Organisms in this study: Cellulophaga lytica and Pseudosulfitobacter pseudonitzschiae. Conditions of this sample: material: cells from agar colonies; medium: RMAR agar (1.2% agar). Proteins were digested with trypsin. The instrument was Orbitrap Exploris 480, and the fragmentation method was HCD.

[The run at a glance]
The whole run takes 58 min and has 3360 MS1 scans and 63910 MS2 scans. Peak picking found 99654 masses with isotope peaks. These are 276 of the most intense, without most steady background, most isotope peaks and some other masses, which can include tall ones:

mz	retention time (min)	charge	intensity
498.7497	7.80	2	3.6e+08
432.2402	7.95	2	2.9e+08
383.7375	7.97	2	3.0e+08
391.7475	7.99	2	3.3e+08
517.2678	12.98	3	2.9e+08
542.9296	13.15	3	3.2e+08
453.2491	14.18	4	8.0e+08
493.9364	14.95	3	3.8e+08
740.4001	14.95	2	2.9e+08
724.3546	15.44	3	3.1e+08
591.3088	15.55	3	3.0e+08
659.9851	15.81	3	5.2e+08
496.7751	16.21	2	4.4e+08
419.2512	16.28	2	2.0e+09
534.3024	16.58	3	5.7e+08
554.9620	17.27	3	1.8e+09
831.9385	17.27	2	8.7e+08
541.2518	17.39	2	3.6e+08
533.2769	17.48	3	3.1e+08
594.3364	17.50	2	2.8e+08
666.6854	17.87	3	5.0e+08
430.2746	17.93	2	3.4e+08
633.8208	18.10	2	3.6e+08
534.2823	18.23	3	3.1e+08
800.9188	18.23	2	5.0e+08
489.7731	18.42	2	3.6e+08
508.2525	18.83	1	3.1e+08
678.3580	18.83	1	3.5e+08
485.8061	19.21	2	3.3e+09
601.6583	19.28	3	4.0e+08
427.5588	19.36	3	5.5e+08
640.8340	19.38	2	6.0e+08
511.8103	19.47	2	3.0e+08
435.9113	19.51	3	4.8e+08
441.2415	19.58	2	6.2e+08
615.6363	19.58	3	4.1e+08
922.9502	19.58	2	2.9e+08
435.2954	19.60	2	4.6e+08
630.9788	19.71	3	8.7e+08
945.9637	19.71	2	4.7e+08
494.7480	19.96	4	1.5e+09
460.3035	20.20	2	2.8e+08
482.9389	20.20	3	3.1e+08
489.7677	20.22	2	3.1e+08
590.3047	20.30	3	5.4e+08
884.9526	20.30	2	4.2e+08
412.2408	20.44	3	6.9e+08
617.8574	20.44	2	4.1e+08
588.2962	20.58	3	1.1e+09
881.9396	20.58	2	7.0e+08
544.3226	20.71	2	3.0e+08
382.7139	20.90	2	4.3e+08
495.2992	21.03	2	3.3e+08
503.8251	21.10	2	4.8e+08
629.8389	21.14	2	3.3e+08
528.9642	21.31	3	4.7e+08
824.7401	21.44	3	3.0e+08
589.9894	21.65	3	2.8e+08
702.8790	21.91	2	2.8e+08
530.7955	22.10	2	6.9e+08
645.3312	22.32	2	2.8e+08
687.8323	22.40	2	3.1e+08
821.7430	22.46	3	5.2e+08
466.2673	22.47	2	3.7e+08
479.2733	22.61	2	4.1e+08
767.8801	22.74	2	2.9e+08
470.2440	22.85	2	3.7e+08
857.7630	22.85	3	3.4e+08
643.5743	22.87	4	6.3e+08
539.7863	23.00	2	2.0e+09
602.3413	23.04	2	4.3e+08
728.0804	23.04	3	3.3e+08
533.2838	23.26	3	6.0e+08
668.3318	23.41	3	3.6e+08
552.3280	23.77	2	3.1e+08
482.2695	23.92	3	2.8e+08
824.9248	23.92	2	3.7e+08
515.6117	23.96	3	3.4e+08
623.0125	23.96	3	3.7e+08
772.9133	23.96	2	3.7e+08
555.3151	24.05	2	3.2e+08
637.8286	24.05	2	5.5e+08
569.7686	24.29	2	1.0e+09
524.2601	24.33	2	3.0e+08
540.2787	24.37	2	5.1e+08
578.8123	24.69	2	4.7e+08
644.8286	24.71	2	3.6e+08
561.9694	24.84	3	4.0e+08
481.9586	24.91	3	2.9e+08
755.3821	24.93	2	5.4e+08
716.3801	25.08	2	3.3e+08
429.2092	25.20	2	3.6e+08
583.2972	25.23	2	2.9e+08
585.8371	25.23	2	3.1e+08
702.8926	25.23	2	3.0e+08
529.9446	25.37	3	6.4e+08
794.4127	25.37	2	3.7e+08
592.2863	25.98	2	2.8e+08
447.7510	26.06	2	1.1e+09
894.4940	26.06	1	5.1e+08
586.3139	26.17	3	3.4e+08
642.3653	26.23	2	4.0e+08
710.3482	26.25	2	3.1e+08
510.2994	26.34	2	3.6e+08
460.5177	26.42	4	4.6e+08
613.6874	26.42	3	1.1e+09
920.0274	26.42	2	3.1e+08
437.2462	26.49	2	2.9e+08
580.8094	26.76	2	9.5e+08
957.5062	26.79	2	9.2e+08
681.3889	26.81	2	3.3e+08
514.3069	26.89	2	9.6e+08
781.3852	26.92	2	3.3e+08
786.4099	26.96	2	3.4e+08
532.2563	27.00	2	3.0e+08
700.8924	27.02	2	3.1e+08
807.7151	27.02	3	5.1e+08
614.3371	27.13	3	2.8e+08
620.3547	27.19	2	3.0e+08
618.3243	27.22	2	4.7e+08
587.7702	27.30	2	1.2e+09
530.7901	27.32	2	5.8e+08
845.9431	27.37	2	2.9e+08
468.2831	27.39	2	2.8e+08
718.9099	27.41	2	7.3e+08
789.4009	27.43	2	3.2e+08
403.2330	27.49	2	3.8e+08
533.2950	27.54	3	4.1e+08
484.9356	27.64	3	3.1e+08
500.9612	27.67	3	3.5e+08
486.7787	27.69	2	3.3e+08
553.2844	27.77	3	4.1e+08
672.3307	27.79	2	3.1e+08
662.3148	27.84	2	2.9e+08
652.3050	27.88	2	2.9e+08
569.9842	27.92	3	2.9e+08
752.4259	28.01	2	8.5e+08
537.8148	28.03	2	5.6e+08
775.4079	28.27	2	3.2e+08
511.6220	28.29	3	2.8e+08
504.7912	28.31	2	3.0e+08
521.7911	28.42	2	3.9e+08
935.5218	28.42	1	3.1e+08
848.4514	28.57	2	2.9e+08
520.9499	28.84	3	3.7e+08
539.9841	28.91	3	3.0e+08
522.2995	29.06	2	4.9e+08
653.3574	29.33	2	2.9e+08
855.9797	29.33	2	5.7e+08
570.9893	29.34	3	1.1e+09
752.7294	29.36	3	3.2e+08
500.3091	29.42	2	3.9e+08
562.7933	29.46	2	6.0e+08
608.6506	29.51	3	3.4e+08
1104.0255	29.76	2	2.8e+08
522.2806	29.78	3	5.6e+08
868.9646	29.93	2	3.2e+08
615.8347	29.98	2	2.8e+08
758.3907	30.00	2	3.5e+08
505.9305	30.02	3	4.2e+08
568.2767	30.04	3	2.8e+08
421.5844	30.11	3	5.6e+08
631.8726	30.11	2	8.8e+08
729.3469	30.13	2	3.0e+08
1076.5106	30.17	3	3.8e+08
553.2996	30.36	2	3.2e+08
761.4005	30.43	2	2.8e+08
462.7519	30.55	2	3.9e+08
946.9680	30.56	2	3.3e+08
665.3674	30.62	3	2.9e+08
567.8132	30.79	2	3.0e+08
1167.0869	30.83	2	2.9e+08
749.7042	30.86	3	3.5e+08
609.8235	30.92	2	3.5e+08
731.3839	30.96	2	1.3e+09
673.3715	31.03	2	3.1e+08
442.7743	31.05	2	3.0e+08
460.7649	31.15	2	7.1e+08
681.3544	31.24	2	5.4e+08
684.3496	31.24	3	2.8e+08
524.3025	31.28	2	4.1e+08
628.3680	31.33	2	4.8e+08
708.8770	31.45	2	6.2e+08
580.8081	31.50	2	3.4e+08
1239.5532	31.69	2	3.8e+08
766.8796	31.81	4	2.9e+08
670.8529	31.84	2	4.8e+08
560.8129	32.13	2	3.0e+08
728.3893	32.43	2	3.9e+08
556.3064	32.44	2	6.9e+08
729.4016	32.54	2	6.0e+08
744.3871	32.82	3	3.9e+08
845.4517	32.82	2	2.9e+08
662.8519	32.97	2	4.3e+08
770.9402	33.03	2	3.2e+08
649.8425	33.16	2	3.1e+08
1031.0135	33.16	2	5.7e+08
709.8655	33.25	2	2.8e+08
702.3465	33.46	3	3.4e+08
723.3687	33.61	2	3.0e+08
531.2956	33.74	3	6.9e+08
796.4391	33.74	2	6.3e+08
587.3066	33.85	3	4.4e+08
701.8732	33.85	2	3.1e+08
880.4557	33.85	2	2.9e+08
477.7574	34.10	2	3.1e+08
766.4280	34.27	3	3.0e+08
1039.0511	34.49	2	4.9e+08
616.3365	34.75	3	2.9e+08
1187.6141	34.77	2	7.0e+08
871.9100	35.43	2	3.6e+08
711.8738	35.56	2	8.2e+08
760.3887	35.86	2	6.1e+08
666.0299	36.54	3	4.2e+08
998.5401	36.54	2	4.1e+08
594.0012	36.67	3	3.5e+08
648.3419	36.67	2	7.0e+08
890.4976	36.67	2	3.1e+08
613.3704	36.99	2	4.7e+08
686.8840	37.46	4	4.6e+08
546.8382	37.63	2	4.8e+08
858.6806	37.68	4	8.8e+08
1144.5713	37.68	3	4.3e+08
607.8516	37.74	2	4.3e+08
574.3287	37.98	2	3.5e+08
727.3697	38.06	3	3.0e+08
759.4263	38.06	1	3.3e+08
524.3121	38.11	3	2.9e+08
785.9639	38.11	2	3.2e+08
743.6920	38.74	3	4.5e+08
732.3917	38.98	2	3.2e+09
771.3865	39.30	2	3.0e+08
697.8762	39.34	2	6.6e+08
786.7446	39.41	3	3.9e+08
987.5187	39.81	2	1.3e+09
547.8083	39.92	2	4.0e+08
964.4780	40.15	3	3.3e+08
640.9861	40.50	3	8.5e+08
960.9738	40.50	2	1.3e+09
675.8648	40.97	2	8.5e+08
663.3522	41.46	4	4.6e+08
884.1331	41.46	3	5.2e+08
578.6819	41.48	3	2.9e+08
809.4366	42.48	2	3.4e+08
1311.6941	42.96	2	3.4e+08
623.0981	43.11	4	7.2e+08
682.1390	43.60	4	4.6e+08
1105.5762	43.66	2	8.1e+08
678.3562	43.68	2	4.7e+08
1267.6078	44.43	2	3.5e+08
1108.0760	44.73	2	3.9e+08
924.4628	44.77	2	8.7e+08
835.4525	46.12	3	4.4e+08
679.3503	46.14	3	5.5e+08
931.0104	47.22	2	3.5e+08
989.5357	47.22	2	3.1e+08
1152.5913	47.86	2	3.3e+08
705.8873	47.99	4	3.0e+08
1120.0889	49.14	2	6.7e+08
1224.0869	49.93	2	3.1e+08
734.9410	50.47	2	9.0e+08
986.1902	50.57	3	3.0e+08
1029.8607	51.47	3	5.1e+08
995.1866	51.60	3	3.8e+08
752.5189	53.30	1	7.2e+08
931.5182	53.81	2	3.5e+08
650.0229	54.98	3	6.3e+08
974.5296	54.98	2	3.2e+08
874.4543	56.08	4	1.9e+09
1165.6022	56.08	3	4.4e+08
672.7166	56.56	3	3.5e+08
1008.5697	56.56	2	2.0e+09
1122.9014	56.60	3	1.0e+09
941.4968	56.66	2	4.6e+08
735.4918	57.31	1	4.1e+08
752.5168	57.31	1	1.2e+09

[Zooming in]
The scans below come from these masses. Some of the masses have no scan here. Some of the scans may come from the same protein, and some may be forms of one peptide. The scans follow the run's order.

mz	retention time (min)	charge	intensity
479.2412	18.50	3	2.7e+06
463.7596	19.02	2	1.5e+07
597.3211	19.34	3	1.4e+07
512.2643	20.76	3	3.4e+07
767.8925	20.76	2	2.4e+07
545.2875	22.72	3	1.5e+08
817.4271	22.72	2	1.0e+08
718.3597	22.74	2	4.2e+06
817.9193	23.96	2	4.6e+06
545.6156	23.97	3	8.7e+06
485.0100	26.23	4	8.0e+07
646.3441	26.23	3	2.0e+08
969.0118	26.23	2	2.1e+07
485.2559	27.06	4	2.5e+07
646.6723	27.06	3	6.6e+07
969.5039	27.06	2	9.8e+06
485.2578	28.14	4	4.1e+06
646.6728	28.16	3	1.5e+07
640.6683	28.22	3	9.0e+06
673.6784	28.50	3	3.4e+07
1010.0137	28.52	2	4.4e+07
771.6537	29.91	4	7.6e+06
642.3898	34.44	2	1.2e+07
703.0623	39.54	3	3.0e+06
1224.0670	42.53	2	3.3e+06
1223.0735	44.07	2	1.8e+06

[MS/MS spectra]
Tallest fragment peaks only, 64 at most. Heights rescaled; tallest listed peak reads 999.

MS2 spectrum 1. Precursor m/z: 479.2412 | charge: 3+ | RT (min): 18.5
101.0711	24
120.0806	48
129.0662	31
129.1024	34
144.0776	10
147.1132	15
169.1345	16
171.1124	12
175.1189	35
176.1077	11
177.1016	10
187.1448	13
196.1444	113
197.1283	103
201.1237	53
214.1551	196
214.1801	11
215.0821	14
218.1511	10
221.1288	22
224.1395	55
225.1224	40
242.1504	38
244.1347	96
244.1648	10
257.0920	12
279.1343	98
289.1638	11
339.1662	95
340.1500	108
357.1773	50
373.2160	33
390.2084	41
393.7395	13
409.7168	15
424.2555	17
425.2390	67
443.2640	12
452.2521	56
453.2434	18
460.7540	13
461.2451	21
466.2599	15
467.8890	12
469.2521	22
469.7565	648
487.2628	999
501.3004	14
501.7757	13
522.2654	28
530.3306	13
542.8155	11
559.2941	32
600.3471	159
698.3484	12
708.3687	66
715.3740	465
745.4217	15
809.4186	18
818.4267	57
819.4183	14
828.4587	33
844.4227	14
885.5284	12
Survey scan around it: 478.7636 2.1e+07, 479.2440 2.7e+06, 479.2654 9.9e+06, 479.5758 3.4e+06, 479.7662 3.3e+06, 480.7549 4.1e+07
What each peak is:
120.0806  imm F
129.1024  y1-H2O
144.0776  a2
147.1132  y1
242.1504  y4-H2O++
409.7168  y7++
466.2599  y8++
501.3004  y4
501.7757  y9++
559.2941  y10++
818.4267  y7
First choice: NGFDAITTDKPEK - 0.80

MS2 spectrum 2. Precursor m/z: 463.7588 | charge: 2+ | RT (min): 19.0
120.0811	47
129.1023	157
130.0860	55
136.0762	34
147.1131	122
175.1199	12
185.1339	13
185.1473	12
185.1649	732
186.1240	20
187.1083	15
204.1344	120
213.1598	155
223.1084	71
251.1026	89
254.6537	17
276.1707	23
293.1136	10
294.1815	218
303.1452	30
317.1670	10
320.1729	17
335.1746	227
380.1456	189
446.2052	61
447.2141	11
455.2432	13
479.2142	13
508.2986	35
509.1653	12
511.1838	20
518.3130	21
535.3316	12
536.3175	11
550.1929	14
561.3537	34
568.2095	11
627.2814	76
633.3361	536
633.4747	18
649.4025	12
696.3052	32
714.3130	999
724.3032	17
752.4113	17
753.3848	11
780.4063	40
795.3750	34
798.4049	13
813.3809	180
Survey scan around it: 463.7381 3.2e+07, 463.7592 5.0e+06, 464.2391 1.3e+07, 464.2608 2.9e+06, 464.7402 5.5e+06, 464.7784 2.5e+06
What each peak is:
120.0811  imm F
129.1023  y1-H2O
130.0860  y1-NH3
136.0762  imm Y
147.1131  y1
276.1707  y2-H2O
294.1815  y2
303.1452  b2-NH3
320.1729  b2
455.2432  p-NH3++
518.3130  b4
633.3361  b5
752.4113  a6
780.4063  b6
First choice: YRVVDFK - 0.75
Further peaks fit a co-eluting peptide: LVSYEMGK, charge 2, m/z 463.74; its peaks: y2 204.1344, b2 213.1598, y3 335.1746, y5 627.2814, y6 714.3130, y7 813.3809

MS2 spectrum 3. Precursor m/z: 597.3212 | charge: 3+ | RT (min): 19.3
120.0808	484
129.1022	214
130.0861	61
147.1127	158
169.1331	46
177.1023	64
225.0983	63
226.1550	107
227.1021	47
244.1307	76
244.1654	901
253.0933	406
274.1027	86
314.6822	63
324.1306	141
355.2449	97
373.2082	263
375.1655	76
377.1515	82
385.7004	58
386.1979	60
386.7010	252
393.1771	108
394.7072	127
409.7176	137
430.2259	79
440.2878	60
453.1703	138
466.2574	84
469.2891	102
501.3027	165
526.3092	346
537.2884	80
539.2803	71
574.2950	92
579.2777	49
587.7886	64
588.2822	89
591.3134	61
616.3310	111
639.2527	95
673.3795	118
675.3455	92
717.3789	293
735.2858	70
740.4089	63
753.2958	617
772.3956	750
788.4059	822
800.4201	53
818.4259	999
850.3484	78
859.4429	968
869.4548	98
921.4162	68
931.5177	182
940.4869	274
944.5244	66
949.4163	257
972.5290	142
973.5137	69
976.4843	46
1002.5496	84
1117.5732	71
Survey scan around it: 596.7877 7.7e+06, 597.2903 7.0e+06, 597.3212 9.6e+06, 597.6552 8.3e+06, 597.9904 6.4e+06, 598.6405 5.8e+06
What each peak is:
120.0808  b2-NH3++
129.1022  y1-H2O
130.0861  y1-NH3
147.1127  y1
226.1550  internal KP
227.1021  internal PE
244.1307  internal DK
355.2449  b3
373.2082  y3
385.7004  b7-H2O++
386.1979  b7-NH3++
394.7072  b7++
409.7176  y7++
430.2259  b8++
466.2574  y8++
469.2891  b4
501.3027  y4
526.3092  b5
537.2884  b10++
591.3134  p-H2O+++
616.3310  y5
673.3795  b6
717.3789  y6
788.4059  b7
800.4201  y7-H2O
818.4259  y7
859.4429  b8
931.5177  y8
972.5290  b9
1002.5496  y9
1117.5732  y10
First choice: RVVNGFDAITTDKPEK - 0.90 / RVVNGFDAITTDKEPK - 0.05
Two adjacent residues could be the other way round.

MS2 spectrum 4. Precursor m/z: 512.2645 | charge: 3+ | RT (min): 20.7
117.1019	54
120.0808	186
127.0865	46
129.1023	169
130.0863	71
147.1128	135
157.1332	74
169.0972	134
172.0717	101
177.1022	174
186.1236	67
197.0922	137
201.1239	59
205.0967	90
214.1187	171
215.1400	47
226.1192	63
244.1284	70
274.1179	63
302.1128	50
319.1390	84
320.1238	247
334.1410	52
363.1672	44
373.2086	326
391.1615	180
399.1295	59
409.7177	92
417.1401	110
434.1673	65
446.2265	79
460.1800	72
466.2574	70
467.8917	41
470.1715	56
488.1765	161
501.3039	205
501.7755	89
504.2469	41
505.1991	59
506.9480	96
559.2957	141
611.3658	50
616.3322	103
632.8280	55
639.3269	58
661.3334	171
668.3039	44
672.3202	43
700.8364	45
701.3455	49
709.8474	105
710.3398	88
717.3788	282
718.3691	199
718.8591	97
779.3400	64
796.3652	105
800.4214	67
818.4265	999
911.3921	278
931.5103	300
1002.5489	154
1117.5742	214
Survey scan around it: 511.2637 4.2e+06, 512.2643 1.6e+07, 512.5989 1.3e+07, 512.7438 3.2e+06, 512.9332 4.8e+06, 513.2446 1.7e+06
Against scan 3, the neutral mass is about 255.17 Da lighter. Shared peaks include scan 3's y5, y6, y7, y7++, y8, y8++, y9 and y10. Shifted by that mass: that scan's b4 to 214.1187 (b2 here).
What each peak is:
120.0808  imm F
129.1023  y1-H2O
130.0863  y1-NH3
147.1128  y1
172.0717  internal NG
177.1022  internal GF-CO
186.1236  a2
197.0922  b2-NH3
205.0967  internal GF
214.1187  b2
215.1400  internal IT
244.1284  internal DK
319.1390  internal NGF
320.1238  internal GFD
334.1410  internal FDA
373.2086  y3
391.1615  internal GFDA
409.7177  y7++
434.1673  internal NGFD
446.2265  internal TTDK
466.2574  y8++
501.3039  y4
501.7755  y9++
559.2957  y10++
616.3322  y5
632.8280  y11++
661.3334  y12++
709.8474  y13-NH3++
717.3788  y6
800.4214  y7-H2O
818.4265  y7
931.5103  y8
1002.5489  y9
1117.5742  y10
First choice: VNGFDAITTDKPEK - 0.99

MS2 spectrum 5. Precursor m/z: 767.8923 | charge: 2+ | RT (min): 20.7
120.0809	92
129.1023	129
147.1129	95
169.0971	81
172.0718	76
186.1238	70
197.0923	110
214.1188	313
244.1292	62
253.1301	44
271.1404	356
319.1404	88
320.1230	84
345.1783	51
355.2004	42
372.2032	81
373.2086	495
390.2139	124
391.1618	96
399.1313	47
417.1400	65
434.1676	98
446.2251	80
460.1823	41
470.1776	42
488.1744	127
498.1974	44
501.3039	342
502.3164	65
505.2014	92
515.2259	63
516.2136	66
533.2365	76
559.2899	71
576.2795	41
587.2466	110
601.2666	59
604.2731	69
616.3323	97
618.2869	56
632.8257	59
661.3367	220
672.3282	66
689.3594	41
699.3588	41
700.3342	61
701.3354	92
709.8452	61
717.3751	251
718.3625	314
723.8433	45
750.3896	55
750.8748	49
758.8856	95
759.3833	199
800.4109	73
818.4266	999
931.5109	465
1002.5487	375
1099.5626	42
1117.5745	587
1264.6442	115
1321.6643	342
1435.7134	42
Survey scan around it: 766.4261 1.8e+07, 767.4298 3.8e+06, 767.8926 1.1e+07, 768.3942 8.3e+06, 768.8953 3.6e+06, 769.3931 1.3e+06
Same neutral mass as scan 4, in a different charge state and at about the same time. Shared peaks include scan 4's y6, y7, y8, y9, y10, y10++, y11++ and y12++.
What each peak is:
120.0809  imm F
129.1023  y1-H2O
147.1129  y1
172.0718  internal NG
186.1238  a2
197.0923  b2-NH3
214.1188  b2
244.1292  internal DK
253.1301  b3-H2O
271.1404  b3
319.1404  internal NGF
320.1230  internal GFD
345.1783  internal TDK
355.2004  y3-H2O
373.2086  y3
391.1618  internal GFDA
434.1676  internal NGFD
446.2251  internal TTDK
501.3039  y4
515.2259  b5-H2O
516.2136  b5-NH3
533.2365  b5
559.2899  y10++
576.2795  a6
587.2466  b6-NH3
604.2731  b6
616.3323  y5
632.8257  y11++
661.3367  y12++
700.3342  b7-NH3
709.8452  y13-NH3++
717.3751  y6
718.3625  y13++
758.8856  p-H2O++
759.3833  p-NH3++
800.4109  y7-H2O
818.4266  y7
931.5109  y8
1002.5487  y9
1099.5626  y10-H2O
1117.5745  y10
1264.6442  y11
1321.6643  y12
1435.7134  y13
First choice: VNGFDAITTDKPEK - 0.99

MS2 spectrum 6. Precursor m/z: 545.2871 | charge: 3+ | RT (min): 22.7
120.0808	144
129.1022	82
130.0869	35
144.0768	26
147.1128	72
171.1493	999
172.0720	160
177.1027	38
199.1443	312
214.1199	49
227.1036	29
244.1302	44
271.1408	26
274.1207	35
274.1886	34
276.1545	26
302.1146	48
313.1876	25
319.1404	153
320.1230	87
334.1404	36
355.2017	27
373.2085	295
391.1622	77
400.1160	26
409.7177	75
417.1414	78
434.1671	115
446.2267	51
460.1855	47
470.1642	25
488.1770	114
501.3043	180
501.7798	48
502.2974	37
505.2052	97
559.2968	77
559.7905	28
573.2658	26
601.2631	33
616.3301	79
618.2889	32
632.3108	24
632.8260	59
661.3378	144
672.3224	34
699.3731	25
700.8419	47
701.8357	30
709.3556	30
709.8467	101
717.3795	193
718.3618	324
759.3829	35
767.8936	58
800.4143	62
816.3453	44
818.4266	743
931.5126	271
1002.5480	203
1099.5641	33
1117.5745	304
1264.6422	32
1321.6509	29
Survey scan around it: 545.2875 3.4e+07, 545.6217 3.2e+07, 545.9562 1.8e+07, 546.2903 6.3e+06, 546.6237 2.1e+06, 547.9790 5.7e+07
Compared with scan 4, the neutral mass is about 99.07 Da heavier. Shared peaks include that scan's y7++, y8, y9, y9++, y10, y10++, y11++ and y12++. Moved by the same mass: scan 4's b2 to 313.1876 (b3 here).
What each peak is:
120.0808  imm F
129.1022  y1-H2O
130.0869  y1-NH3
144.0768  internal NG-CO
147.1128  y1
171.1493  a2
172.0720  internal NG
199.1443  b2
214.1199  internal VN
227.1036  internal PE
244.1302  internal DK
271.1408  internal VNG
276.1545  y2
313.1876  b3
319.1404  internal NGF
320.1230  internal GFD
334.1404  internal FDA
355.2017  y3-H2O
373.2085  y3
391.1622  internal GFDA
409.7177  y7++
434.1671  internal NGFD
446.2267  internal TTDK
501.3043  y4
501.7798  y9++
559.2968  y10++
616.3301  y5
632.3108  b6
632.8260  y11++
661.3378  y12++
699.3731  y6-H2O
709.3556  y13-H2O++
709.8467  y13-NH3++
717.3795  y6
718.3618  y13++
759.3829  y14-NH3++
767.8936  y14++
800.4143  y7-H2O
818.4266  y7
931.5126  y8
1002.5480  y9
1099.5641  y10-H2O
1117.5745  y10
1264.6422  y11
First choice: VVNGFDAITTDKPEK - 0.99

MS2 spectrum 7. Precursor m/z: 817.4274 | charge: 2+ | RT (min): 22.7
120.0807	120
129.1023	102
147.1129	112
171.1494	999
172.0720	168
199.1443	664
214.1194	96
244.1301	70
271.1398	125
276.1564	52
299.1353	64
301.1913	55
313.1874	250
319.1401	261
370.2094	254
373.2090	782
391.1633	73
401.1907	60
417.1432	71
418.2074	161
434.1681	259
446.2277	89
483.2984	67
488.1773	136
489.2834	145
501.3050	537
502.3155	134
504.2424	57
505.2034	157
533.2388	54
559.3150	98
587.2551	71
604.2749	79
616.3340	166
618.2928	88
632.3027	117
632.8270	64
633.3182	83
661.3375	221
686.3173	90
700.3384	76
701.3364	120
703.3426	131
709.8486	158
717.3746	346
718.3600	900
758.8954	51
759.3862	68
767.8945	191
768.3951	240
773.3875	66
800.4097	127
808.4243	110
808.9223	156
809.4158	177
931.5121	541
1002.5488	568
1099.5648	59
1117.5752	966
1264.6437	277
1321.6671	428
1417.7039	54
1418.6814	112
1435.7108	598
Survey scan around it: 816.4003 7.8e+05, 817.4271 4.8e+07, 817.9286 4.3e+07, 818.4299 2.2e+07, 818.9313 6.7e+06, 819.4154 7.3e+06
Same neutral mass as scan 6, in a different charge state and at about the same time. Recurring here: scan 6's y8, y9, y10, y11, y11++, y12++, y13++ and y14++.
What each peak is:
120.0807  imm F
129.1023  y1-H2O
147.1129  y1
171.1494  a2
172.0720  internal NG
199.1443  b2
214.1194  internal VN
244.1301  internal DK
271.1398  internal VNG
276.1564  y2
313.1874  b3
319.1401  internal NGF
370.2094  b4
373.2090  y3
391.1633  internal GFDA
418.2074  internal VNGF
434.1681  internal NGFD
446.2277  internal TTDK
483.2984  y4-H2O
501.3050  y4
616.3340  y5
632.3027  b6
632.8270  y11++
661.3375  y12++
686.3173  b7-NH3
703.3426  b7
709.8486  y13-NH3++
717.3746  y6
718.3600  y13++
759.3862  y14-NH3++
767.8945  y14++
768.3951  y14++ isotope
800.4097  y7-H2O
808.4243  p-H2O++
808.9223  p-H2O++ isotope
931.5121  y8
1002.5488  y9
1099.5648  y10-H2O
1117.5752  y10
1264.6437  y11
1321.6671  y12
1417.7039  y13-H2O
1418.6814  y13-NH3
1435.7108  y13
First choice: VVNGFDAITTDKPEK - 0.99

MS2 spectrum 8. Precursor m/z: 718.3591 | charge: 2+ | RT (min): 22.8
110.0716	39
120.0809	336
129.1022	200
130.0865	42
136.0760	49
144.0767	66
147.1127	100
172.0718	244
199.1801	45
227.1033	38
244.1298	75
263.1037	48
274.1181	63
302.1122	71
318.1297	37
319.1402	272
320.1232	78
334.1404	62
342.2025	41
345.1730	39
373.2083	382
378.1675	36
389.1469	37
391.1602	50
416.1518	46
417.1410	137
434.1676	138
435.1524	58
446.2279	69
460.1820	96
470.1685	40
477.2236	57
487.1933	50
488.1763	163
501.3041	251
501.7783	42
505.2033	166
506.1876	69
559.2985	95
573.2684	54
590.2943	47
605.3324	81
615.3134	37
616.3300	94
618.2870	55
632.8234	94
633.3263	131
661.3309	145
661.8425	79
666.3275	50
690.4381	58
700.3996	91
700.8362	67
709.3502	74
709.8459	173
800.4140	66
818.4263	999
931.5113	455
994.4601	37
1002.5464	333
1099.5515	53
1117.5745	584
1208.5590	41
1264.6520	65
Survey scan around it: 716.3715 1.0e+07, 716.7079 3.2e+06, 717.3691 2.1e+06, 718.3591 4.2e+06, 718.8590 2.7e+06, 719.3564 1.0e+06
Relative to scan 5, this peptide measures about 99.07 Da lighter. Recurring here: scan 5's y5, y7, y8, y9, y10, y11, y11++ and y12++. Moved by the same mass: that scan's b3 to 172.0718 (b2 here), b5 to 434.1676 (b4 here), b6 to 505.2033 (b5 here).
What each peak is:
120.0809  imm F
129.1022  y1-H2O
130.0865  y1-NH3
144.0767  a2
147.1127  y1
172.0718  b2
227.1033  internal PE
244.1298  internal DK
263.1037  internal FD
302.1122  b3-NH3
318.1297  internal TTD
319.1402  b3
320.1232  internal GFD
334.1404  internal FDA
373.2083  y3
391.1602  internal GFDA
417.1410  b4-NH3
434.1676  b4
446.2279  internal TTDK
487.1933  b5-H2O
488.1763  b5-NH3
501.3041  y4
501.7783  y9++
505.2033  b5
590.2943  a6
616.3300  y5
618.2870  b6
632.8234  y11++
633.3263  y11++ isotope
661.3309  y12++
709.3502  p-H2O++
709.8459  p-NH3++
800.4140  y7-H2O
818.4263  y7
931.5113  y8
1002.5464  y9
1117.5745  y10
1264.6520  y11
First choice: NGFDAITTDKPEK - 0.99

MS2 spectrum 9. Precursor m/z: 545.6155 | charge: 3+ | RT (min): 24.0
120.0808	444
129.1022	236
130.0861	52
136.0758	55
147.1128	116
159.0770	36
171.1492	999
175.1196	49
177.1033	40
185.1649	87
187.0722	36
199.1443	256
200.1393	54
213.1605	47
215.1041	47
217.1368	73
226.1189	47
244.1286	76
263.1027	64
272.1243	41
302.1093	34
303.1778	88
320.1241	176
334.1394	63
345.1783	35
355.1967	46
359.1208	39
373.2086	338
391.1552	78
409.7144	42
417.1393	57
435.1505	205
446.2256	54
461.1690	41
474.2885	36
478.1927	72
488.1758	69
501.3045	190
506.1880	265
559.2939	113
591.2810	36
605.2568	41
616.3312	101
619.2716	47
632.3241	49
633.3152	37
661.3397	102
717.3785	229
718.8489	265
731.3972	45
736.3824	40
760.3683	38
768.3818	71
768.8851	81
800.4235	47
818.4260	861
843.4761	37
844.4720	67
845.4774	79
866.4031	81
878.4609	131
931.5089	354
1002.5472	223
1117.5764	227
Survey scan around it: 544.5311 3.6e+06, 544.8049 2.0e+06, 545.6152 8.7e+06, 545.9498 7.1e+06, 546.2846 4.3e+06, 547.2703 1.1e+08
Against scan 7, this peptide measures about 0.98 Da heavier. Shared peaks include that scan's y3, y4, y5, y6, y8, y9, y10 and y12++. Shifted by that mass, divided by the ion's charge: scan 7's y13++ to 718.8489, y14++ to 768.3818.
What each peak is:
120.0808  imm F
129.1022  y1-H2O
130.0861  y1-NH3
147.1128  y1
159.0770  internal DA-CO
171.1492  a2
187.0722  internal DA
199.1443  b2
215.1041  internal VN(deam)
244.1286  internal DK
263.1027  internal FD
272.1243  internal VN(deam)G
320.1241  internal N(deam)GF
334.1394  internal FDA
345.1783  internal TDK
355.1967  y3-H2O
373.2086  y3
409.7144  y7++
435.1505  internal N(deam)GFD
446.2256  internal TTDK
501.3045  y4
559.2939  y10++
616.3312  y5
661.3397  y12++
717.3785  y6
718.8489  y13++
768.3818  y14++
768.8851  y14++ isotope
800.4235  y7-H2O
818.4260  y7
931.5089  y8
1002.5472  y9
1117.5764  y10
First choice: VVN(deam)GFDAITTDKPEK - 0.98

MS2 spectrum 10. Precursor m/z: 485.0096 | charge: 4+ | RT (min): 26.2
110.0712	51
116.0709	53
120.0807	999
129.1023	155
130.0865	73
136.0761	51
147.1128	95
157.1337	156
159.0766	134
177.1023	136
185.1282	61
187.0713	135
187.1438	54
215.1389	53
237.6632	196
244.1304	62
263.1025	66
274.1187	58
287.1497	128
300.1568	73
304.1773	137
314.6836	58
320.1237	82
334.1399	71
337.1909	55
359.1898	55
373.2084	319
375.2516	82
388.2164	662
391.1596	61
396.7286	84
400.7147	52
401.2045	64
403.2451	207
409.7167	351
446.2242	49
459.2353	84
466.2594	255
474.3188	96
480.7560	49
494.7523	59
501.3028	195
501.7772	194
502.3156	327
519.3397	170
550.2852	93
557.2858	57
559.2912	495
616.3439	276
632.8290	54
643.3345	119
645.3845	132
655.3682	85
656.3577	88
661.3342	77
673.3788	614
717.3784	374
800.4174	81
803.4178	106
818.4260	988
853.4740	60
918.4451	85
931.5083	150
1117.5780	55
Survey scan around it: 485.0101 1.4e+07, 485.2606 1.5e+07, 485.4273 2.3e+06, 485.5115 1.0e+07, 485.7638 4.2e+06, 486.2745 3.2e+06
Relative to scan 3, this peptide measures about 147.07 Da heavier. The peaks in common include that scan's y3, y4, y6, y7, y7++, y8, y8++ and y10. Moved by the same mass: scan 3's b3 to 502.3156 (b4 here), b5 to 673.3788 (b6 here).
What each peak is:
120.0807  imm F
129.1023  y1-H2O
130.0865  y1-NH3
147.1128  y1
157.1337  internal AI-CO
159.0766  internal DA-CO
185.1282  internal AI
187.0713  internal DA
187.1438  internal IT-CO
215.1389  internal IT
244.1304  internal DK
263.1025  internal FD
287.1497  b2-NH3
300.1568  y5-NH3++
304.1773  b2
320.1237  internal GFD
334.1399  internal FDA
337.1909  b6++
359.1898  y6++
373.2084  y3
375.2516  a3
391.1596  internal GFDA
400.7147  y7-H2O++
401.2045  y7-NH3++
403.2451  b3
409.7167  y7++
446.2242  internal TTDK
459.2353  b8-H2O++
466.2594  y8++
474.3188  a4
480.7560  p-NH3++++
494.7523  b9-H2O++
501.3028  y4
501.7772  y9++
502.3156  b4
550.2852  y10-H2O++
559.2912  y10++
632.8290  y11++
645.3845  a6
655.3682  b6-H2O
656.3577  b6-NH3
661.3342  y12++
673.3788  b6
717.3784  y6
800.4174  y7-H2O
803.4178  b7-NH3
818.4260  y7
918.4451  b8-NH3
931.5083  y8
1117.5780  y10
First choice: FRVVNGFDAITTDKPEK - 0.99

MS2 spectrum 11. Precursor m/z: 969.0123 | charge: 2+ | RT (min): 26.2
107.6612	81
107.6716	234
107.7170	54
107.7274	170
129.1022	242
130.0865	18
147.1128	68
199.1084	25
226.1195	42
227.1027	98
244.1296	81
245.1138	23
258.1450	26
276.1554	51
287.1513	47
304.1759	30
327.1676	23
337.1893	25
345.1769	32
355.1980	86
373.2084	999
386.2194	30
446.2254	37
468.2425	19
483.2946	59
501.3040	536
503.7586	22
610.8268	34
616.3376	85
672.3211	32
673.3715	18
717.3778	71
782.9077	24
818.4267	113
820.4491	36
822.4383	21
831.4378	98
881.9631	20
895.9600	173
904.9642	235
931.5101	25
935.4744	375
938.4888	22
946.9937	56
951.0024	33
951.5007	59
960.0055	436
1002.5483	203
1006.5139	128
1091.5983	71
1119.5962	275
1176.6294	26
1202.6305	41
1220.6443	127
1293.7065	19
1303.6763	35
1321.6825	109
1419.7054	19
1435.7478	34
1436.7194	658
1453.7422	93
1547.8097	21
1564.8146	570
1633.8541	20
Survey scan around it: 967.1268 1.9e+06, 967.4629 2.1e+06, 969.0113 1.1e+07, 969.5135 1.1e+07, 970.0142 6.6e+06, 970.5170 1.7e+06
The same neutral mass as scan 10, in a different charge state and at about the same time. Recurring here: that scan's b2, y1, y3, y4, y6, y7 and y8.
What each peak is:
129.1022  y1-H2O
130.0865  y1-NH3
147.1128  y1
199.1084  internal PE-CO
227.1027  internal PE
244.1296  internal DK
258.1450  y2-H2O
276.1554  y2
287.1513  b2-NH3
304.1759  b2
327.1676  internal TDK-H2O
345.1769  internal TDK
355.1980  y3-H2O
373.2084  y3
386.2194  b3-NH3
446.2254  internal TTDK
468.2425  b8++
483.2946  y4-H2O
501.3040  y4
503.7586  b9++
610.8268  b11++
616.3376  y5
717.3778  y6
782.9077  b14++
818.4267  y7
820.4491  b7
822.4383  b15-H2O++
831.4378  b15++
895.9600  b16++
931.5101  y8
935.4744  b8
960.0055  p-H2O++
1002.5483  y9
1006.5139  b9
1091.5983  a10
1119.5962  b10
1202.6305  b11-H2O
1220.6443  b11
1303.6763  b12-H2O
1321.6825  b12
1419.7054  b13-NH3
1436.7194  b13
1564.8146  b14
1633.8541  y15
First choice: FRVVNGFDAITTDKPEK - 0.99

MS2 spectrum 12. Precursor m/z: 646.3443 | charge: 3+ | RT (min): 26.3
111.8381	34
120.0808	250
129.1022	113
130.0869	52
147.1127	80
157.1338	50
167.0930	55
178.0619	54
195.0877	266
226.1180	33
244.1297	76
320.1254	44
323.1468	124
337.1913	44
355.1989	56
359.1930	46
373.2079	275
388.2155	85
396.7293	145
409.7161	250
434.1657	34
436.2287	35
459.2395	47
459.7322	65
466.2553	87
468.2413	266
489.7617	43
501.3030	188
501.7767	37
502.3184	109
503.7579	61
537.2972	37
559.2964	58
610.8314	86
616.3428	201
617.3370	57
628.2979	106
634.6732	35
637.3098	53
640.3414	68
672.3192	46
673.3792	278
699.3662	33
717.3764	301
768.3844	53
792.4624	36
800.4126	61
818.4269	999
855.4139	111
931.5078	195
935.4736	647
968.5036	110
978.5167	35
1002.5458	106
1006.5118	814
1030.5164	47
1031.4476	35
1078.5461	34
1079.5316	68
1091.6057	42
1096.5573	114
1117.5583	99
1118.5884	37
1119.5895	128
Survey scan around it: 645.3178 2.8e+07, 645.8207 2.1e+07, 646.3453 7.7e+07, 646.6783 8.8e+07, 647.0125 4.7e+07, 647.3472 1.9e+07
Same neutral mass as scan 11, at another charge and at about the same time. Recurring here: scan 11's b11++, y1, y3, y4, y6, y7, y8 and y9.
What each peak is:
120.0808  imm F
129.1022  y1-H2O
130.0869  y1-NH3
147.1127  y1
244.1297  internal DK
320.1254  internal GFD
337.1913  b6++
355.1989  y3-H2O
359.1930  y6++
373.2079  y3
409.7161  y7++
434.1657  internal NGFD
459.2395  b8-H2O++
459.7322  b8-NH3++
466.2553  y8++
468.2413  b8++
501.3030  y4
501.7767  y9++
502.3184  b4
503.7579  b9++
559.2964  y10++
610.8314  b11++
640.3414  p-H2O+++
673.3792  b6
699.3662  y6-H2O
717.3764  y6
800.4126  y7-H2O
818.4269  y7
931.5078  y8
935.4736  b8
978.5167  a9
1002.5458  y9
1006.5118  b9
1091.6057  a10
1119.5895  b10
First choice: FRVVNGFDAITTDKPEK - 0.99

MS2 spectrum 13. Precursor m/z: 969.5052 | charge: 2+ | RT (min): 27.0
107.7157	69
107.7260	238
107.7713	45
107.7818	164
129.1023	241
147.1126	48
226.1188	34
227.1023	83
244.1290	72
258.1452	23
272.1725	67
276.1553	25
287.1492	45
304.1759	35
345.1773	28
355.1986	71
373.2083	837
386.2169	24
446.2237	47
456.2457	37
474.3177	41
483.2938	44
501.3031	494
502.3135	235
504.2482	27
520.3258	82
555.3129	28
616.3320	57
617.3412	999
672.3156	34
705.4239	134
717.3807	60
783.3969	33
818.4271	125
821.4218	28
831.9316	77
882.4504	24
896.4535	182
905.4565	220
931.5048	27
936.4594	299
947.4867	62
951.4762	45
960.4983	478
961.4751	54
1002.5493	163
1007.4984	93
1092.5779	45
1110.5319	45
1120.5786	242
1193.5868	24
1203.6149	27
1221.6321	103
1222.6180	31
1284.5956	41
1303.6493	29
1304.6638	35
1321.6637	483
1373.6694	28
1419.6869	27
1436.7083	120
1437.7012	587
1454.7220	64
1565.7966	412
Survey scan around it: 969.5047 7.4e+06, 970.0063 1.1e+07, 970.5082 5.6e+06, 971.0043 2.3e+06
Against scan 12, this peptide measures about 0.98 Da heavier. Shared peaks include scan 12's b4, y1, y3, y4, y6, y7, y8 and y9. Shifted by that mass, divided by the ion's charge: that scan's b8 to 936.4594, b9 to 1007.4984, b9++ to 504.2482, b10 to 1120.5786.
What each peak is:
129.1023  y1-H2O
147.1126  y1
227.1023  internal PE
244.1290  internal DK
258.1452  y2-H2O
276.1553  y2
287.1492  b2-NH3
304.1759  b2
345.1773  internal TDK
355.1986  y3-H2O
373.2083  y3
386.2169  b3-NH3
446.2237  internal TTDK
474.3177  a4
483.2938  y4-H2O
501.3031  y4
502.3135  b4
504.2482  b9++
616.3320  y5
617.3412  b5
717.3807  y6
783.3969  b14++
818.4271  y7
821.4218  b7
831.9316  b15++
896.4535  b16++
931.5048  y8
936.4594  b8
960.4983  p-H2O++
1002.5493  y9
1007.4984  b9
1092.5779  a10
1120.5786  b10
1203.6149  b11-H2O
1221.6321  b11
1303.6493  y12-H2O
1304.6638  b12-H2O
1321.6637  y12
1419.6869  b13-H2O
1436.7083  y13
1437.7012  b13
1565.7966  b14
First choice: FRVVN(deam)GFDAITTDKPEK - 0.99

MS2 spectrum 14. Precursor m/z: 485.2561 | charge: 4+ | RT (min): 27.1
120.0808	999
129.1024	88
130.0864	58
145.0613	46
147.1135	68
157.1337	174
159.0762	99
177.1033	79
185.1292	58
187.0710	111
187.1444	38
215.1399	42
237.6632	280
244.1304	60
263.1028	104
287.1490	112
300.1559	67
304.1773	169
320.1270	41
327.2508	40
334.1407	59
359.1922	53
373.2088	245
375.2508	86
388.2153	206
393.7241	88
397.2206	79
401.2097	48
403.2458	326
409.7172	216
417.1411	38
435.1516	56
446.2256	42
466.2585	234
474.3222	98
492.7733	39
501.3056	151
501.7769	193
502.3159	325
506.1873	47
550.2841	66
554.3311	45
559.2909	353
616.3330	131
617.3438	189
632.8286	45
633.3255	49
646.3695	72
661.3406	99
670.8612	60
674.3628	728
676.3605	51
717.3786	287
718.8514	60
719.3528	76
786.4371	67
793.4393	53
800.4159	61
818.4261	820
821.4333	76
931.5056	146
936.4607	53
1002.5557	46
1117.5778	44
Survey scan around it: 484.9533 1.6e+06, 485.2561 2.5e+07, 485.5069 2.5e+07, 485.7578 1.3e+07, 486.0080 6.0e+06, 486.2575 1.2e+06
Same neutral mass as scan 13, in a different charge state and at about the same time. The peaks in common include scan 13's y1, y3, y4, y5, y6, y7, y8 and y9.
What each peak is:
120.0808  imm F
129.1024  y1-H2O
130.0864  y1-NH3
147.1135  y1
157.1337  internal AI-CO
159.0762  internal DA-CO
185.1292  internal AI
187.0710  internal DA
187.1444  internal IT-CO
215.1399  internal IT
244.1304  internal DK
263.1028  internal FD
287.1490  b2-NH3
300.1559  y5-NH3++
304.1773  b2
320.1270  internal N(deam)GF
334.1407  internal FDA
359.1922  y6++
373.2088  y3
375.2508  a3
401.2097  y7-NH3++
403.2458  b3
409.7172  y7++
435.1516  internal N(deam)GFD
446.2256  internal TTDK
466.2585  y8++
474.3222  a4
492.7733  y9-H2O++
501.3056  y4
501.7769  y9++
502.3159  b4
550.2841  y10-H2O++
559.2909  y10++
616.3330  y5
617.3438  b5
632.8286  y11++
633.3255  y11++ isotope
646.3695  a6
661.3406  y12++
674.3628  b6
717.3786  y6
718.8514  y13++
719.3528  b13++
793.4393  a7
800.4159  y7-H2O
818.4261  y7
821.4333  b7
931.5056  y8
936.4607  b8
1002.5557  y9
1117.5778  y10
First choice: FRVVN(deam)GFDAITTDKPEK - 0.99

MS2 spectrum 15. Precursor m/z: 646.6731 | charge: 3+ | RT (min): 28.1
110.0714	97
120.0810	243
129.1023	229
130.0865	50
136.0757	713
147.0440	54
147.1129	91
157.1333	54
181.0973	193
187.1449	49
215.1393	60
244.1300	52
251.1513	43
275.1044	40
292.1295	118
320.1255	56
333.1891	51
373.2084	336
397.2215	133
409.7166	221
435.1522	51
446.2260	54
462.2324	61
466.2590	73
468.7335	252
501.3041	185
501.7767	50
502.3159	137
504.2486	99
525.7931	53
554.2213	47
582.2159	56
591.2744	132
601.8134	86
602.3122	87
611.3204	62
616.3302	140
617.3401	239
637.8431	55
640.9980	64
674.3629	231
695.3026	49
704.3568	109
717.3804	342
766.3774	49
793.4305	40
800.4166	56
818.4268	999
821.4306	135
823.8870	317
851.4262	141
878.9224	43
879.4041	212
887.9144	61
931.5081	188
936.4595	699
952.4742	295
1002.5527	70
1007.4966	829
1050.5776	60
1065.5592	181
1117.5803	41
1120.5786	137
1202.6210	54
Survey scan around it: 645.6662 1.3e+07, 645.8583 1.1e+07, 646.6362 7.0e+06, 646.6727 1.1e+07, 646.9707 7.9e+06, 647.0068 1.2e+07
Same neutral mass as scan 13, at another charge. The peaks in common include scan 13's y1, y3, y4, y5, y6, y7, y8 and y9.
What each peak is:
120.0810  imm F
129.1023  y1-H2O
130.0865  y1-NH3
147.1129  y1
187.1449  internal IT-CO
215.1393  internal IT
244.1300  internal DK
320.1255  internal N(deam)GF
373.2084  y3
409.7166  y7++
435.1522  internal N(deam)GFD
446.2260  internal TTDK
466.2590  y8++
468.7335  b8++
501.3041  y4
501.7767  y9++
502.3159  b4
504.2486  b9++
602.3122  b11-H2O++
611.3204  b11++
616.3302  y5
617.3401  b5
640.9980  p-NH3+++
674.3629  b6
717.3804  y6
800.4166  y7-H2O
818.4268  y7
821.4306  b7
931.5081  y8
936.4595  b8
1002.5527  y9
1007.4966  b9
1117.5803  y10
1120.5786  b10
First choice: FRVVN(deam)GFDAITTDKPEK - 0.99

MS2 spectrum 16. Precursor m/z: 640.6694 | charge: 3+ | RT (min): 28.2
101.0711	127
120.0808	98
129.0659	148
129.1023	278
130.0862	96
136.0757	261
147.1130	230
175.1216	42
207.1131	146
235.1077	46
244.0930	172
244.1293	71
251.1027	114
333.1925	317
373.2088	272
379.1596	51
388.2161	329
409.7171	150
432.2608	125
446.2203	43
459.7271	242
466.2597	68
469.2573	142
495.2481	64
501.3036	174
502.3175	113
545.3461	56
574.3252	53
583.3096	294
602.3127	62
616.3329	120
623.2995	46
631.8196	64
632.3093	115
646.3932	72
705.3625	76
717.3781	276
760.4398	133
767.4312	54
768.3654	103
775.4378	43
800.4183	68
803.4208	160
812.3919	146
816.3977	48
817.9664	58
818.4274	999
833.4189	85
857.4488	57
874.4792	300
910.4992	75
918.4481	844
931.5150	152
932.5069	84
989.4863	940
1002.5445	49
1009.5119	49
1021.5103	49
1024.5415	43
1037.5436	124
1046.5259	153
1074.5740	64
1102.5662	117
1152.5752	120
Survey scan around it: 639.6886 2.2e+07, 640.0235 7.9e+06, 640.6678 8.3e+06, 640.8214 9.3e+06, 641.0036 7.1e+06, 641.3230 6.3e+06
Against scan 10, this peptide measures about 17.02 Da lighter. Recurring here: that scan's y1, y3, y4, y6, y7, y7++, y8 and y8++.
What each peak is:
120.0808  imm F
129.1023  y1-H2O
130.0862  y1-NH3
147.1130  y1
244.1293  internal DK
373.2088  y3
409.7171  y7++
459.7271  b8++
466.2597  y8++
495.2481  b9++
501.3036  y4
502.3175  b4
602.3127  b11++
616.3329  y5
717.3781  y6
800.4183  y7-H2O
803.4208  b7
818.4274  y7
918.4481  b8
931.5150  y8
989.4863  b9
1002.5445  y9
1074.5740  a10
1102.5662  b10
First choice: FRVVN(-nh3)GFDAITTDKPEK - 0.70

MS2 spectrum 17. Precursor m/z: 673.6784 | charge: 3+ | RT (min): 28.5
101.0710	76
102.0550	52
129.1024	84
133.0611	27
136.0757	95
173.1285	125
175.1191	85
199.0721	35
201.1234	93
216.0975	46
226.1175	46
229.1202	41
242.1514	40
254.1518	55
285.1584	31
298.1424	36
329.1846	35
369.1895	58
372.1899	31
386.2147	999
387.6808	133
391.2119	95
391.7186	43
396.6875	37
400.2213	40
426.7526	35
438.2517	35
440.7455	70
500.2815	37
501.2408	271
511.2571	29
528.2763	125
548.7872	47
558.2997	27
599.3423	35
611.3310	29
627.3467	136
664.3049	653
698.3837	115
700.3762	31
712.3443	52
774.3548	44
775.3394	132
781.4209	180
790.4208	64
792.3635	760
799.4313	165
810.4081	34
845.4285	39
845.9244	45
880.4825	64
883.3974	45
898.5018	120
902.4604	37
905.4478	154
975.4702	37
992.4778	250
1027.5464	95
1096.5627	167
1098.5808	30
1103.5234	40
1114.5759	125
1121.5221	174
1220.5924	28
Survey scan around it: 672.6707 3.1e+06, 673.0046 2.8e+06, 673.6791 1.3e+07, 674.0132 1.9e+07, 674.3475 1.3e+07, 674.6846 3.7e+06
What each peak is:
101.0710  imm Q
102.0550  imm E
136.0757  imm Y
173.1285  internal TV-CO
175.1191  y1
201.1234  internal TV
226.1175  b2-H2O
229.1202  internal VE
242.1514  internal IQ
285.1584  internal QGV
329.1846  internal SIQ
369.1895  y3-NH3
372.1899  b3
386.2147  y3
387.6808  y6-H2O++
391.2119  b8-H2O++
396.6875  y6++
400.2213  b8++
440.7455  b9-H2O++
500.2815  a5
501.2408  y4
528.2763  b5
548.7872  b11-H2O++
627.3467  b6
664.3049  y5
698.3837  b7
774.3548  y6-H2O
775.3394  y6-NH3
781.4209  b8-H2O
792.3635  y6
799.4313  b8
880.4825  b9-H2O
898.5018  b9
905.4478  y7
992.4778  y8
1027.5464  b10
1096.5627  b11-H2O
1114.5759  b11
1121.5221  y9
1220.5924  y10
First choice: DKQGVVATVESIQYDPNR - 0.98

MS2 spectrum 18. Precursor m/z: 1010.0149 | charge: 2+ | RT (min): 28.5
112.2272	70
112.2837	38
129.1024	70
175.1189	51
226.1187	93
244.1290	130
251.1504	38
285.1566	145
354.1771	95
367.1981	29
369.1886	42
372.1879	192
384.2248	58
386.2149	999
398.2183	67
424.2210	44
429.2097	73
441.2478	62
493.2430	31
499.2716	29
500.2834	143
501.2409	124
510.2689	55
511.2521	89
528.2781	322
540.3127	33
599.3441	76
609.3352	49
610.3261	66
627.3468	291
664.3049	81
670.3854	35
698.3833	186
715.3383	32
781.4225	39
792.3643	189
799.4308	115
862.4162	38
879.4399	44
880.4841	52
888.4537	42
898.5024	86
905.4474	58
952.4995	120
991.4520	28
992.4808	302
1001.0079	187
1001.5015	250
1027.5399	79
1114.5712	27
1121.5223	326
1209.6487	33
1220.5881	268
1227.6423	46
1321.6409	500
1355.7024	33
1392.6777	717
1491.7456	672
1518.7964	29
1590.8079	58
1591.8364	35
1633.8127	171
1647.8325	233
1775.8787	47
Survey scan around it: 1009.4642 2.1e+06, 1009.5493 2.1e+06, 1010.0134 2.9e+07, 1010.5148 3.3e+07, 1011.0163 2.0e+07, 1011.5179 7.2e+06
The same neutral mass as scan 17, at another charge and at about the same time. Shared peaks include scan 17's y3, y4, y5, y6, y7, y8, y9 and y10.
What each peak is:
175.1189  y1
226.1187  b2-H2O
244.1290  b2
285.1566  internal QGV
354.1771  b3-H2O
369.1886  y3-NH3
372.1879  b3
384.2248  internal QGVV
386.2149  y3
429.2097  b4
500.2834  a5
501.2409  y4
510.2689  b5-H2O
511.2521  b5-NH3
528.2781  b5
609.3352  b6-H2O
627.3468  b6
664.3049  y5
670.3854  a7
698.3833  b7
781.4225  b8-H2O
792.3643  y6
799.4308  b8
879.4399  y16-H2O++
880.4841  b9-H2O
888.4537  y16++
898.5024  b9
905.4474  y7
952.4995  y17++
992.4808  y8
1001.0079  p-H2O++
1001.5015  p-NH3++
1027.5399  b10
1114.5712  b11
1121.5223  y9
1209.6487  b12-H2O
1220.5881  y10
1321.6409  y11
1392.6777  y12
1491.7456  y13
1590.8079  y14
1633.8127  b15
1647.8325  y15
1775.8787  y16
First choice: DKQGVVATVESIQYDPNR - 0.99

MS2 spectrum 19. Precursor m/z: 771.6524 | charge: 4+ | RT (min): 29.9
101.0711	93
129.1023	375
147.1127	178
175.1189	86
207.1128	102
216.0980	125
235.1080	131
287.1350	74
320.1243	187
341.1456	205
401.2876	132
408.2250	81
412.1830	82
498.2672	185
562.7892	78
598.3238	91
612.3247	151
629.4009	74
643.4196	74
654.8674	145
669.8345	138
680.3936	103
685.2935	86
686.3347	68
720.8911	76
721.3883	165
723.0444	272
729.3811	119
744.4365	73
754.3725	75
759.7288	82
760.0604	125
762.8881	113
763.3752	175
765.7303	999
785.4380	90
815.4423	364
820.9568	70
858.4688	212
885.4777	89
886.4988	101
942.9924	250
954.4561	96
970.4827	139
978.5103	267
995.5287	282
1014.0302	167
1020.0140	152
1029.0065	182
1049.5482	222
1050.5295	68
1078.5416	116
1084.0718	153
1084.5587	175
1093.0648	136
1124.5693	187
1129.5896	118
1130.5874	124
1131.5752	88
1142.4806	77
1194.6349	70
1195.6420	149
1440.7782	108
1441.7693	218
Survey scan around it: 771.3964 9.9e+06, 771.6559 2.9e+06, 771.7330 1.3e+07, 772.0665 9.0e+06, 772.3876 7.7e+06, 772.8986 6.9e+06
What each peak is:
101.0711  imm Q
129.1023  y1-H2O
147.1127  y1
408.2250  y7++
686.3347  b19+++
754.3725  b7-H2O
815.4423  y7
885.4777  b8
1020.0140  b19-H2O++
1029.0065  b19++
1078.5416  b20++
First choice: TDKDPSKLNIYASHGSVDQVIPVSWAQK - 0.60
Further peaks fit a co-eluting peptide: GFDVEHNDIDLIR, charge 2, m/z 771.88; its peaks: y1 175.1189, b3 320.1243, y3 401.2876, y5 629.4009, b6 685.2935, y7 858.4688, y8 995.5287, y9 1124.5693, b10 1142.4806

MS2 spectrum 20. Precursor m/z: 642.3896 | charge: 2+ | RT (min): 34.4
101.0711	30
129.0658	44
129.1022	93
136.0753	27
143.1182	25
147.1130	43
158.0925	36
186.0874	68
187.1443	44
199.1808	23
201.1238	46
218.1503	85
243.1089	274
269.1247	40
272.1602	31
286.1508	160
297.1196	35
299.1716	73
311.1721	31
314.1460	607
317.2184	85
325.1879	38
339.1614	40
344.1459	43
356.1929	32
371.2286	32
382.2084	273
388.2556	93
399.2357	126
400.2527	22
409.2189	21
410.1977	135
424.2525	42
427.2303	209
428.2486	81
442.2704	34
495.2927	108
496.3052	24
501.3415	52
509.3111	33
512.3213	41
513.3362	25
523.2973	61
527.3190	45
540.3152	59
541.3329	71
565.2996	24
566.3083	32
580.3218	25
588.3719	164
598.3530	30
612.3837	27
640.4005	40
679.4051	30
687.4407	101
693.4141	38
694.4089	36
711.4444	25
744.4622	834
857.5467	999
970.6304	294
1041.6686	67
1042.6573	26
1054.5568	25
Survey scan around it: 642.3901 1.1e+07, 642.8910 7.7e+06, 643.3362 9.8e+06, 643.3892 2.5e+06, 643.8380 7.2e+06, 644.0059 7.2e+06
What each peak is:
101.0711  a1
129.1022  y1-H2O
147.1130  y1
371.2286  y3-NH3
388.2556  y3
501.3415  y4
First choice: QILNDAKIQLK - 0.25

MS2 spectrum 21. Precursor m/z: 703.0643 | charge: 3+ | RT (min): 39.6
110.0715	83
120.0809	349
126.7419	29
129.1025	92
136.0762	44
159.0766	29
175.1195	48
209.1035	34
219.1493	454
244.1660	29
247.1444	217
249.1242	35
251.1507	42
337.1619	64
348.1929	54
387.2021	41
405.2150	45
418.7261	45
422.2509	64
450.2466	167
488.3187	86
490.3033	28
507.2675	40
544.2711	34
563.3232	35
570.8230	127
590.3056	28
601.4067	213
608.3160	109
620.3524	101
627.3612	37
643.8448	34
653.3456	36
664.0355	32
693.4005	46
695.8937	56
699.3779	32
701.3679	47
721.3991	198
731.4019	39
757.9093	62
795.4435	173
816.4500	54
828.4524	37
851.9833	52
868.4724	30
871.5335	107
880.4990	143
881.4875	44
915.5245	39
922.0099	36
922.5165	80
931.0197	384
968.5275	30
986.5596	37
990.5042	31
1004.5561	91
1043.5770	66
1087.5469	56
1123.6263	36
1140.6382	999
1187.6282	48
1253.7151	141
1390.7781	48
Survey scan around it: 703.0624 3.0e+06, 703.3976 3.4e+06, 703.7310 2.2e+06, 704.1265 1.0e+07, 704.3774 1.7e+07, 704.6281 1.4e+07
What each peak is:
110.0715  imm H
120.0809  imm F
159.0766  internal TG
175.1195  y1
209.1035  internal AH
219.1493  a2
247.1444  b2
249.1242  internal FT
251.1507  internal HL
337.1619  internal GAAH
348.1929  b3
387.2021  b4-H2O
405.2150  b4
418.7261  b9-H2O++
488.3187  y4
570.8230  y11++
601.4067  y5
627.3612  y12++
695.8937  y13++
699.3779  b8-H2O
731.4019  y14++
795.4435  y16++
851.9833  y17++
871.5335  y8
880.4990  y18++
922.0099  y19-H2O++
922.5165  y19-NH3++
931.0197  y19++
986.5596  y9
1004.5561  y20++
1043.5770  y10
1123.6263  y11-NH3
1140.6382  y11
1253.7151  y12
1390.7781  y13
First choice: VFTGIGAAHLPGDNGVISLLR - 0.99

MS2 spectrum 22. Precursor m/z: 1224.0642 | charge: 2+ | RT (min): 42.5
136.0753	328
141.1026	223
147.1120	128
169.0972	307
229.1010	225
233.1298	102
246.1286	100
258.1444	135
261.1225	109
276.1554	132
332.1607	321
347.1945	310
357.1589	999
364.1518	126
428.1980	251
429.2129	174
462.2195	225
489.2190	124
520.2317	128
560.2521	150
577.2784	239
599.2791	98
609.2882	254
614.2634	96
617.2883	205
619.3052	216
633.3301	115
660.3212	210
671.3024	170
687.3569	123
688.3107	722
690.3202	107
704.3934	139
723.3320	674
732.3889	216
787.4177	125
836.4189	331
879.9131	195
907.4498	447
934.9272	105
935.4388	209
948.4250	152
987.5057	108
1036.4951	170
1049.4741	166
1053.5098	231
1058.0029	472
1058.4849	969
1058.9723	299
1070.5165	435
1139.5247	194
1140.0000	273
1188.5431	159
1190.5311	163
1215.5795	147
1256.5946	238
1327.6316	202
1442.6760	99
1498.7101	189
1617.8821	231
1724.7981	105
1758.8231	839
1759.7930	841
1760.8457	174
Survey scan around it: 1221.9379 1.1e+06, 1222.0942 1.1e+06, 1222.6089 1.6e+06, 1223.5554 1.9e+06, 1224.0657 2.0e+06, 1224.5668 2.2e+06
What each peak is:
136.0753  imm Y
141.1026  a2
147.1120  y1
169.0972  b2
229.1010  internal PM
233.1298  internal PY-CO
258.1444  y2-H2O
261.1225  internal PY
276.1554  y2
332.1607  b3
347.1945  y3
357.1589  internal PMQ
429.2129  b4
462.2195  y4
489.2190  internal PYPM
560.2521  b5
609.2882  y5
660.3212  a6
688.3107  b6
723.3320  y6
836.4189  y7
879.9131  y15++
907.4498  y8
934.9272  y16-H2O++
935.4388  y16-NH3++
948.4250  b8
1049.4741  y18-NH3++
1058.0029  y18++
1070.5165  y9
1139.5247  y19++
1190.5311  b11
1256.5946  y10
1327.6316  y11
1498.7101  y13
1758.8231  y15
First choice: APYPMQPYGNAWYAINFDAEK isolated at M+1 - 0.99

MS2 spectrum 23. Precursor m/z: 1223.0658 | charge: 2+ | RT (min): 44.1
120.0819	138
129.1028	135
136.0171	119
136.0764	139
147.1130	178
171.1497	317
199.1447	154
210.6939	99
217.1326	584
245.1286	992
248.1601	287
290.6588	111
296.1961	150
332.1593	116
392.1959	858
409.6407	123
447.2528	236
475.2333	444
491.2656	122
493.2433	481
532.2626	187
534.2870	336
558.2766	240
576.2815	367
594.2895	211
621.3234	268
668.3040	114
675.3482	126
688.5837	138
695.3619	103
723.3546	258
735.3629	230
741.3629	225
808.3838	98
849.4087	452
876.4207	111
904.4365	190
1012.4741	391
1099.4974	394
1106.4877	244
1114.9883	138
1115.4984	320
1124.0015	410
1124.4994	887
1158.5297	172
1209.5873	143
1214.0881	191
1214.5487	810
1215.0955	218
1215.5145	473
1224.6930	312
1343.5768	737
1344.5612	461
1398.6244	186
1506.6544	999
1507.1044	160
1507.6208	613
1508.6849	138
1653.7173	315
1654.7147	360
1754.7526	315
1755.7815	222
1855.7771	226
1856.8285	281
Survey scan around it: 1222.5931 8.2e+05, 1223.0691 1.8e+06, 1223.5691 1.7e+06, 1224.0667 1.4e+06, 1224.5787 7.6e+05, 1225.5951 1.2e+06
What each peak is:
120.0819  imm F
129.1028  y1-H2O
136.0764  imm Y
147.1130  y1
171.1497  a2
199.1447  b2
217.1326  internal PF-CO
245.1286  internal PF
248.1601  y2
296.1961  b3
392.1959  internal PFF
447.2528  y4
491.2656  internal VPFF
493.2433  internal PFFT
534.2870  y5
594.2895  internal PFFTT
621.3234  y6
735.3629  y7
741.3629  internal PFFTTF
849.4087  y8
1012.4741  y9
1099.4974  y10
1114.9883  y19-H2O++
1115.4984  y19-NH3++
1124.0015  y19++
1124.4994  y19++ isotope
1214.5487  y11
1343.5768  y12
1506.6544  y13
1653.7173  y14
1654.7147  y14 isotope
1754.7526  y15
1855.7771  y16
First choice: VVPFFTTFYEDSYNNSSAQTK - 0.99

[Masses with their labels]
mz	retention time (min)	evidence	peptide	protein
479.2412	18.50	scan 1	NGFDAITTDKPEK (uncertain)	rplB, if the peptide is right
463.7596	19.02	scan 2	YRVVDFK (uncertain)	rplB, if the peptide is right
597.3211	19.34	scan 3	RVVNGFDAITTDKPEK	rplB
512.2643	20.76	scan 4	VNGFDAITTDKPEK	rplB
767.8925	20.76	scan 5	VNGFDAITTDKPEK	rplB
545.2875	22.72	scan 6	VVNGFDAITTDKPEK	rplB
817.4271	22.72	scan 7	VVNGFDAITTDKPEK	rplB
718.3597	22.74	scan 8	NGFDAITTDKPEK	rplB
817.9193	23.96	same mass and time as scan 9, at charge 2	VVN(deam)GFDAITTDKPEK	rplB
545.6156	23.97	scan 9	VVN(deam)GFDAITTDKPEK	rplB
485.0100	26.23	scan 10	FRVVNGFDAITTDKPEK	rplB
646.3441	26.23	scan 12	FRVVNGFDAITTDKPEK	rplB
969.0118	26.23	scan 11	FRVVNGFDAITTDKPEK	rplB
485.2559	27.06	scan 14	FRVVN(deam)GFDAITTDKPEK	rplB
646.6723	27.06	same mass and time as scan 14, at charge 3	FRVVN(deam)GFDAITTDKPEK	rplB
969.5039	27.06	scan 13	FRVVN(deam)GFDAITTDKPEK	rplB
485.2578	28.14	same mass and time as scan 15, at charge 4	FRVVN(deam)GFDAITTDKPEK	rplB
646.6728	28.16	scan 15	FRVVN(deam)GFDAITTDKPEK	rplB
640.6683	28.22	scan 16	FRVVN(-nh3)GFDAITTDKPEK (uncertain)	rplB, if the peptide is right
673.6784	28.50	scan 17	DKQGVVATVESIQYDPNR	rplB
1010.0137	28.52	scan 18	DKQGVVATVESIQYDPNR	rplB
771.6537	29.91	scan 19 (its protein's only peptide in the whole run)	TDKDPSKLNIYASHGSVDQVIPVSWAQK (uncertain)	Phospholipase/Carboxylesterase (F0RAJ2), if the peptide is right (rests on one peptide)
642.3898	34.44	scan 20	QILNDAKIQLK (only a guess)	GumN family protein (F0R9N6), if the peptide is right
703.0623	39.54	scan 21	VFTGIGAAHLPGDNGVISLLR	GumN family protein (F0R9N6)
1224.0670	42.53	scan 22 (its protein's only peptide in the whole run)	APYPMQPYGNAWYAINFDAEK isolated at M+1	Phospholipase/Carboxylesterase (F0RAJ2) (rests on one peptide)
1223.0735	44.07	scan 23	VVPFFTTFYEDSYNNSSAQTK	GumN family protein (F0R9N6)

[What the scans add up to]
- Scans 3, 4, 5, 6, 7, 8, 9, 10, 11, 12, 13, 14, 15, 17 and 18: 6 peptides of Large ribosomal subunit protein uL2 (rplB, F0REZ5). These scans cover residues 15-31 and 70-87 of its 274 residues. Scans 1, 2 and 16 may belong here too.
- Scans 21 and 23: 2 peptides of GumN family protein (Celly_1544, F0R9N6). These scans cover residues 247-267 and 817-837 of its 1169 residues. Scan 20 may belong here too.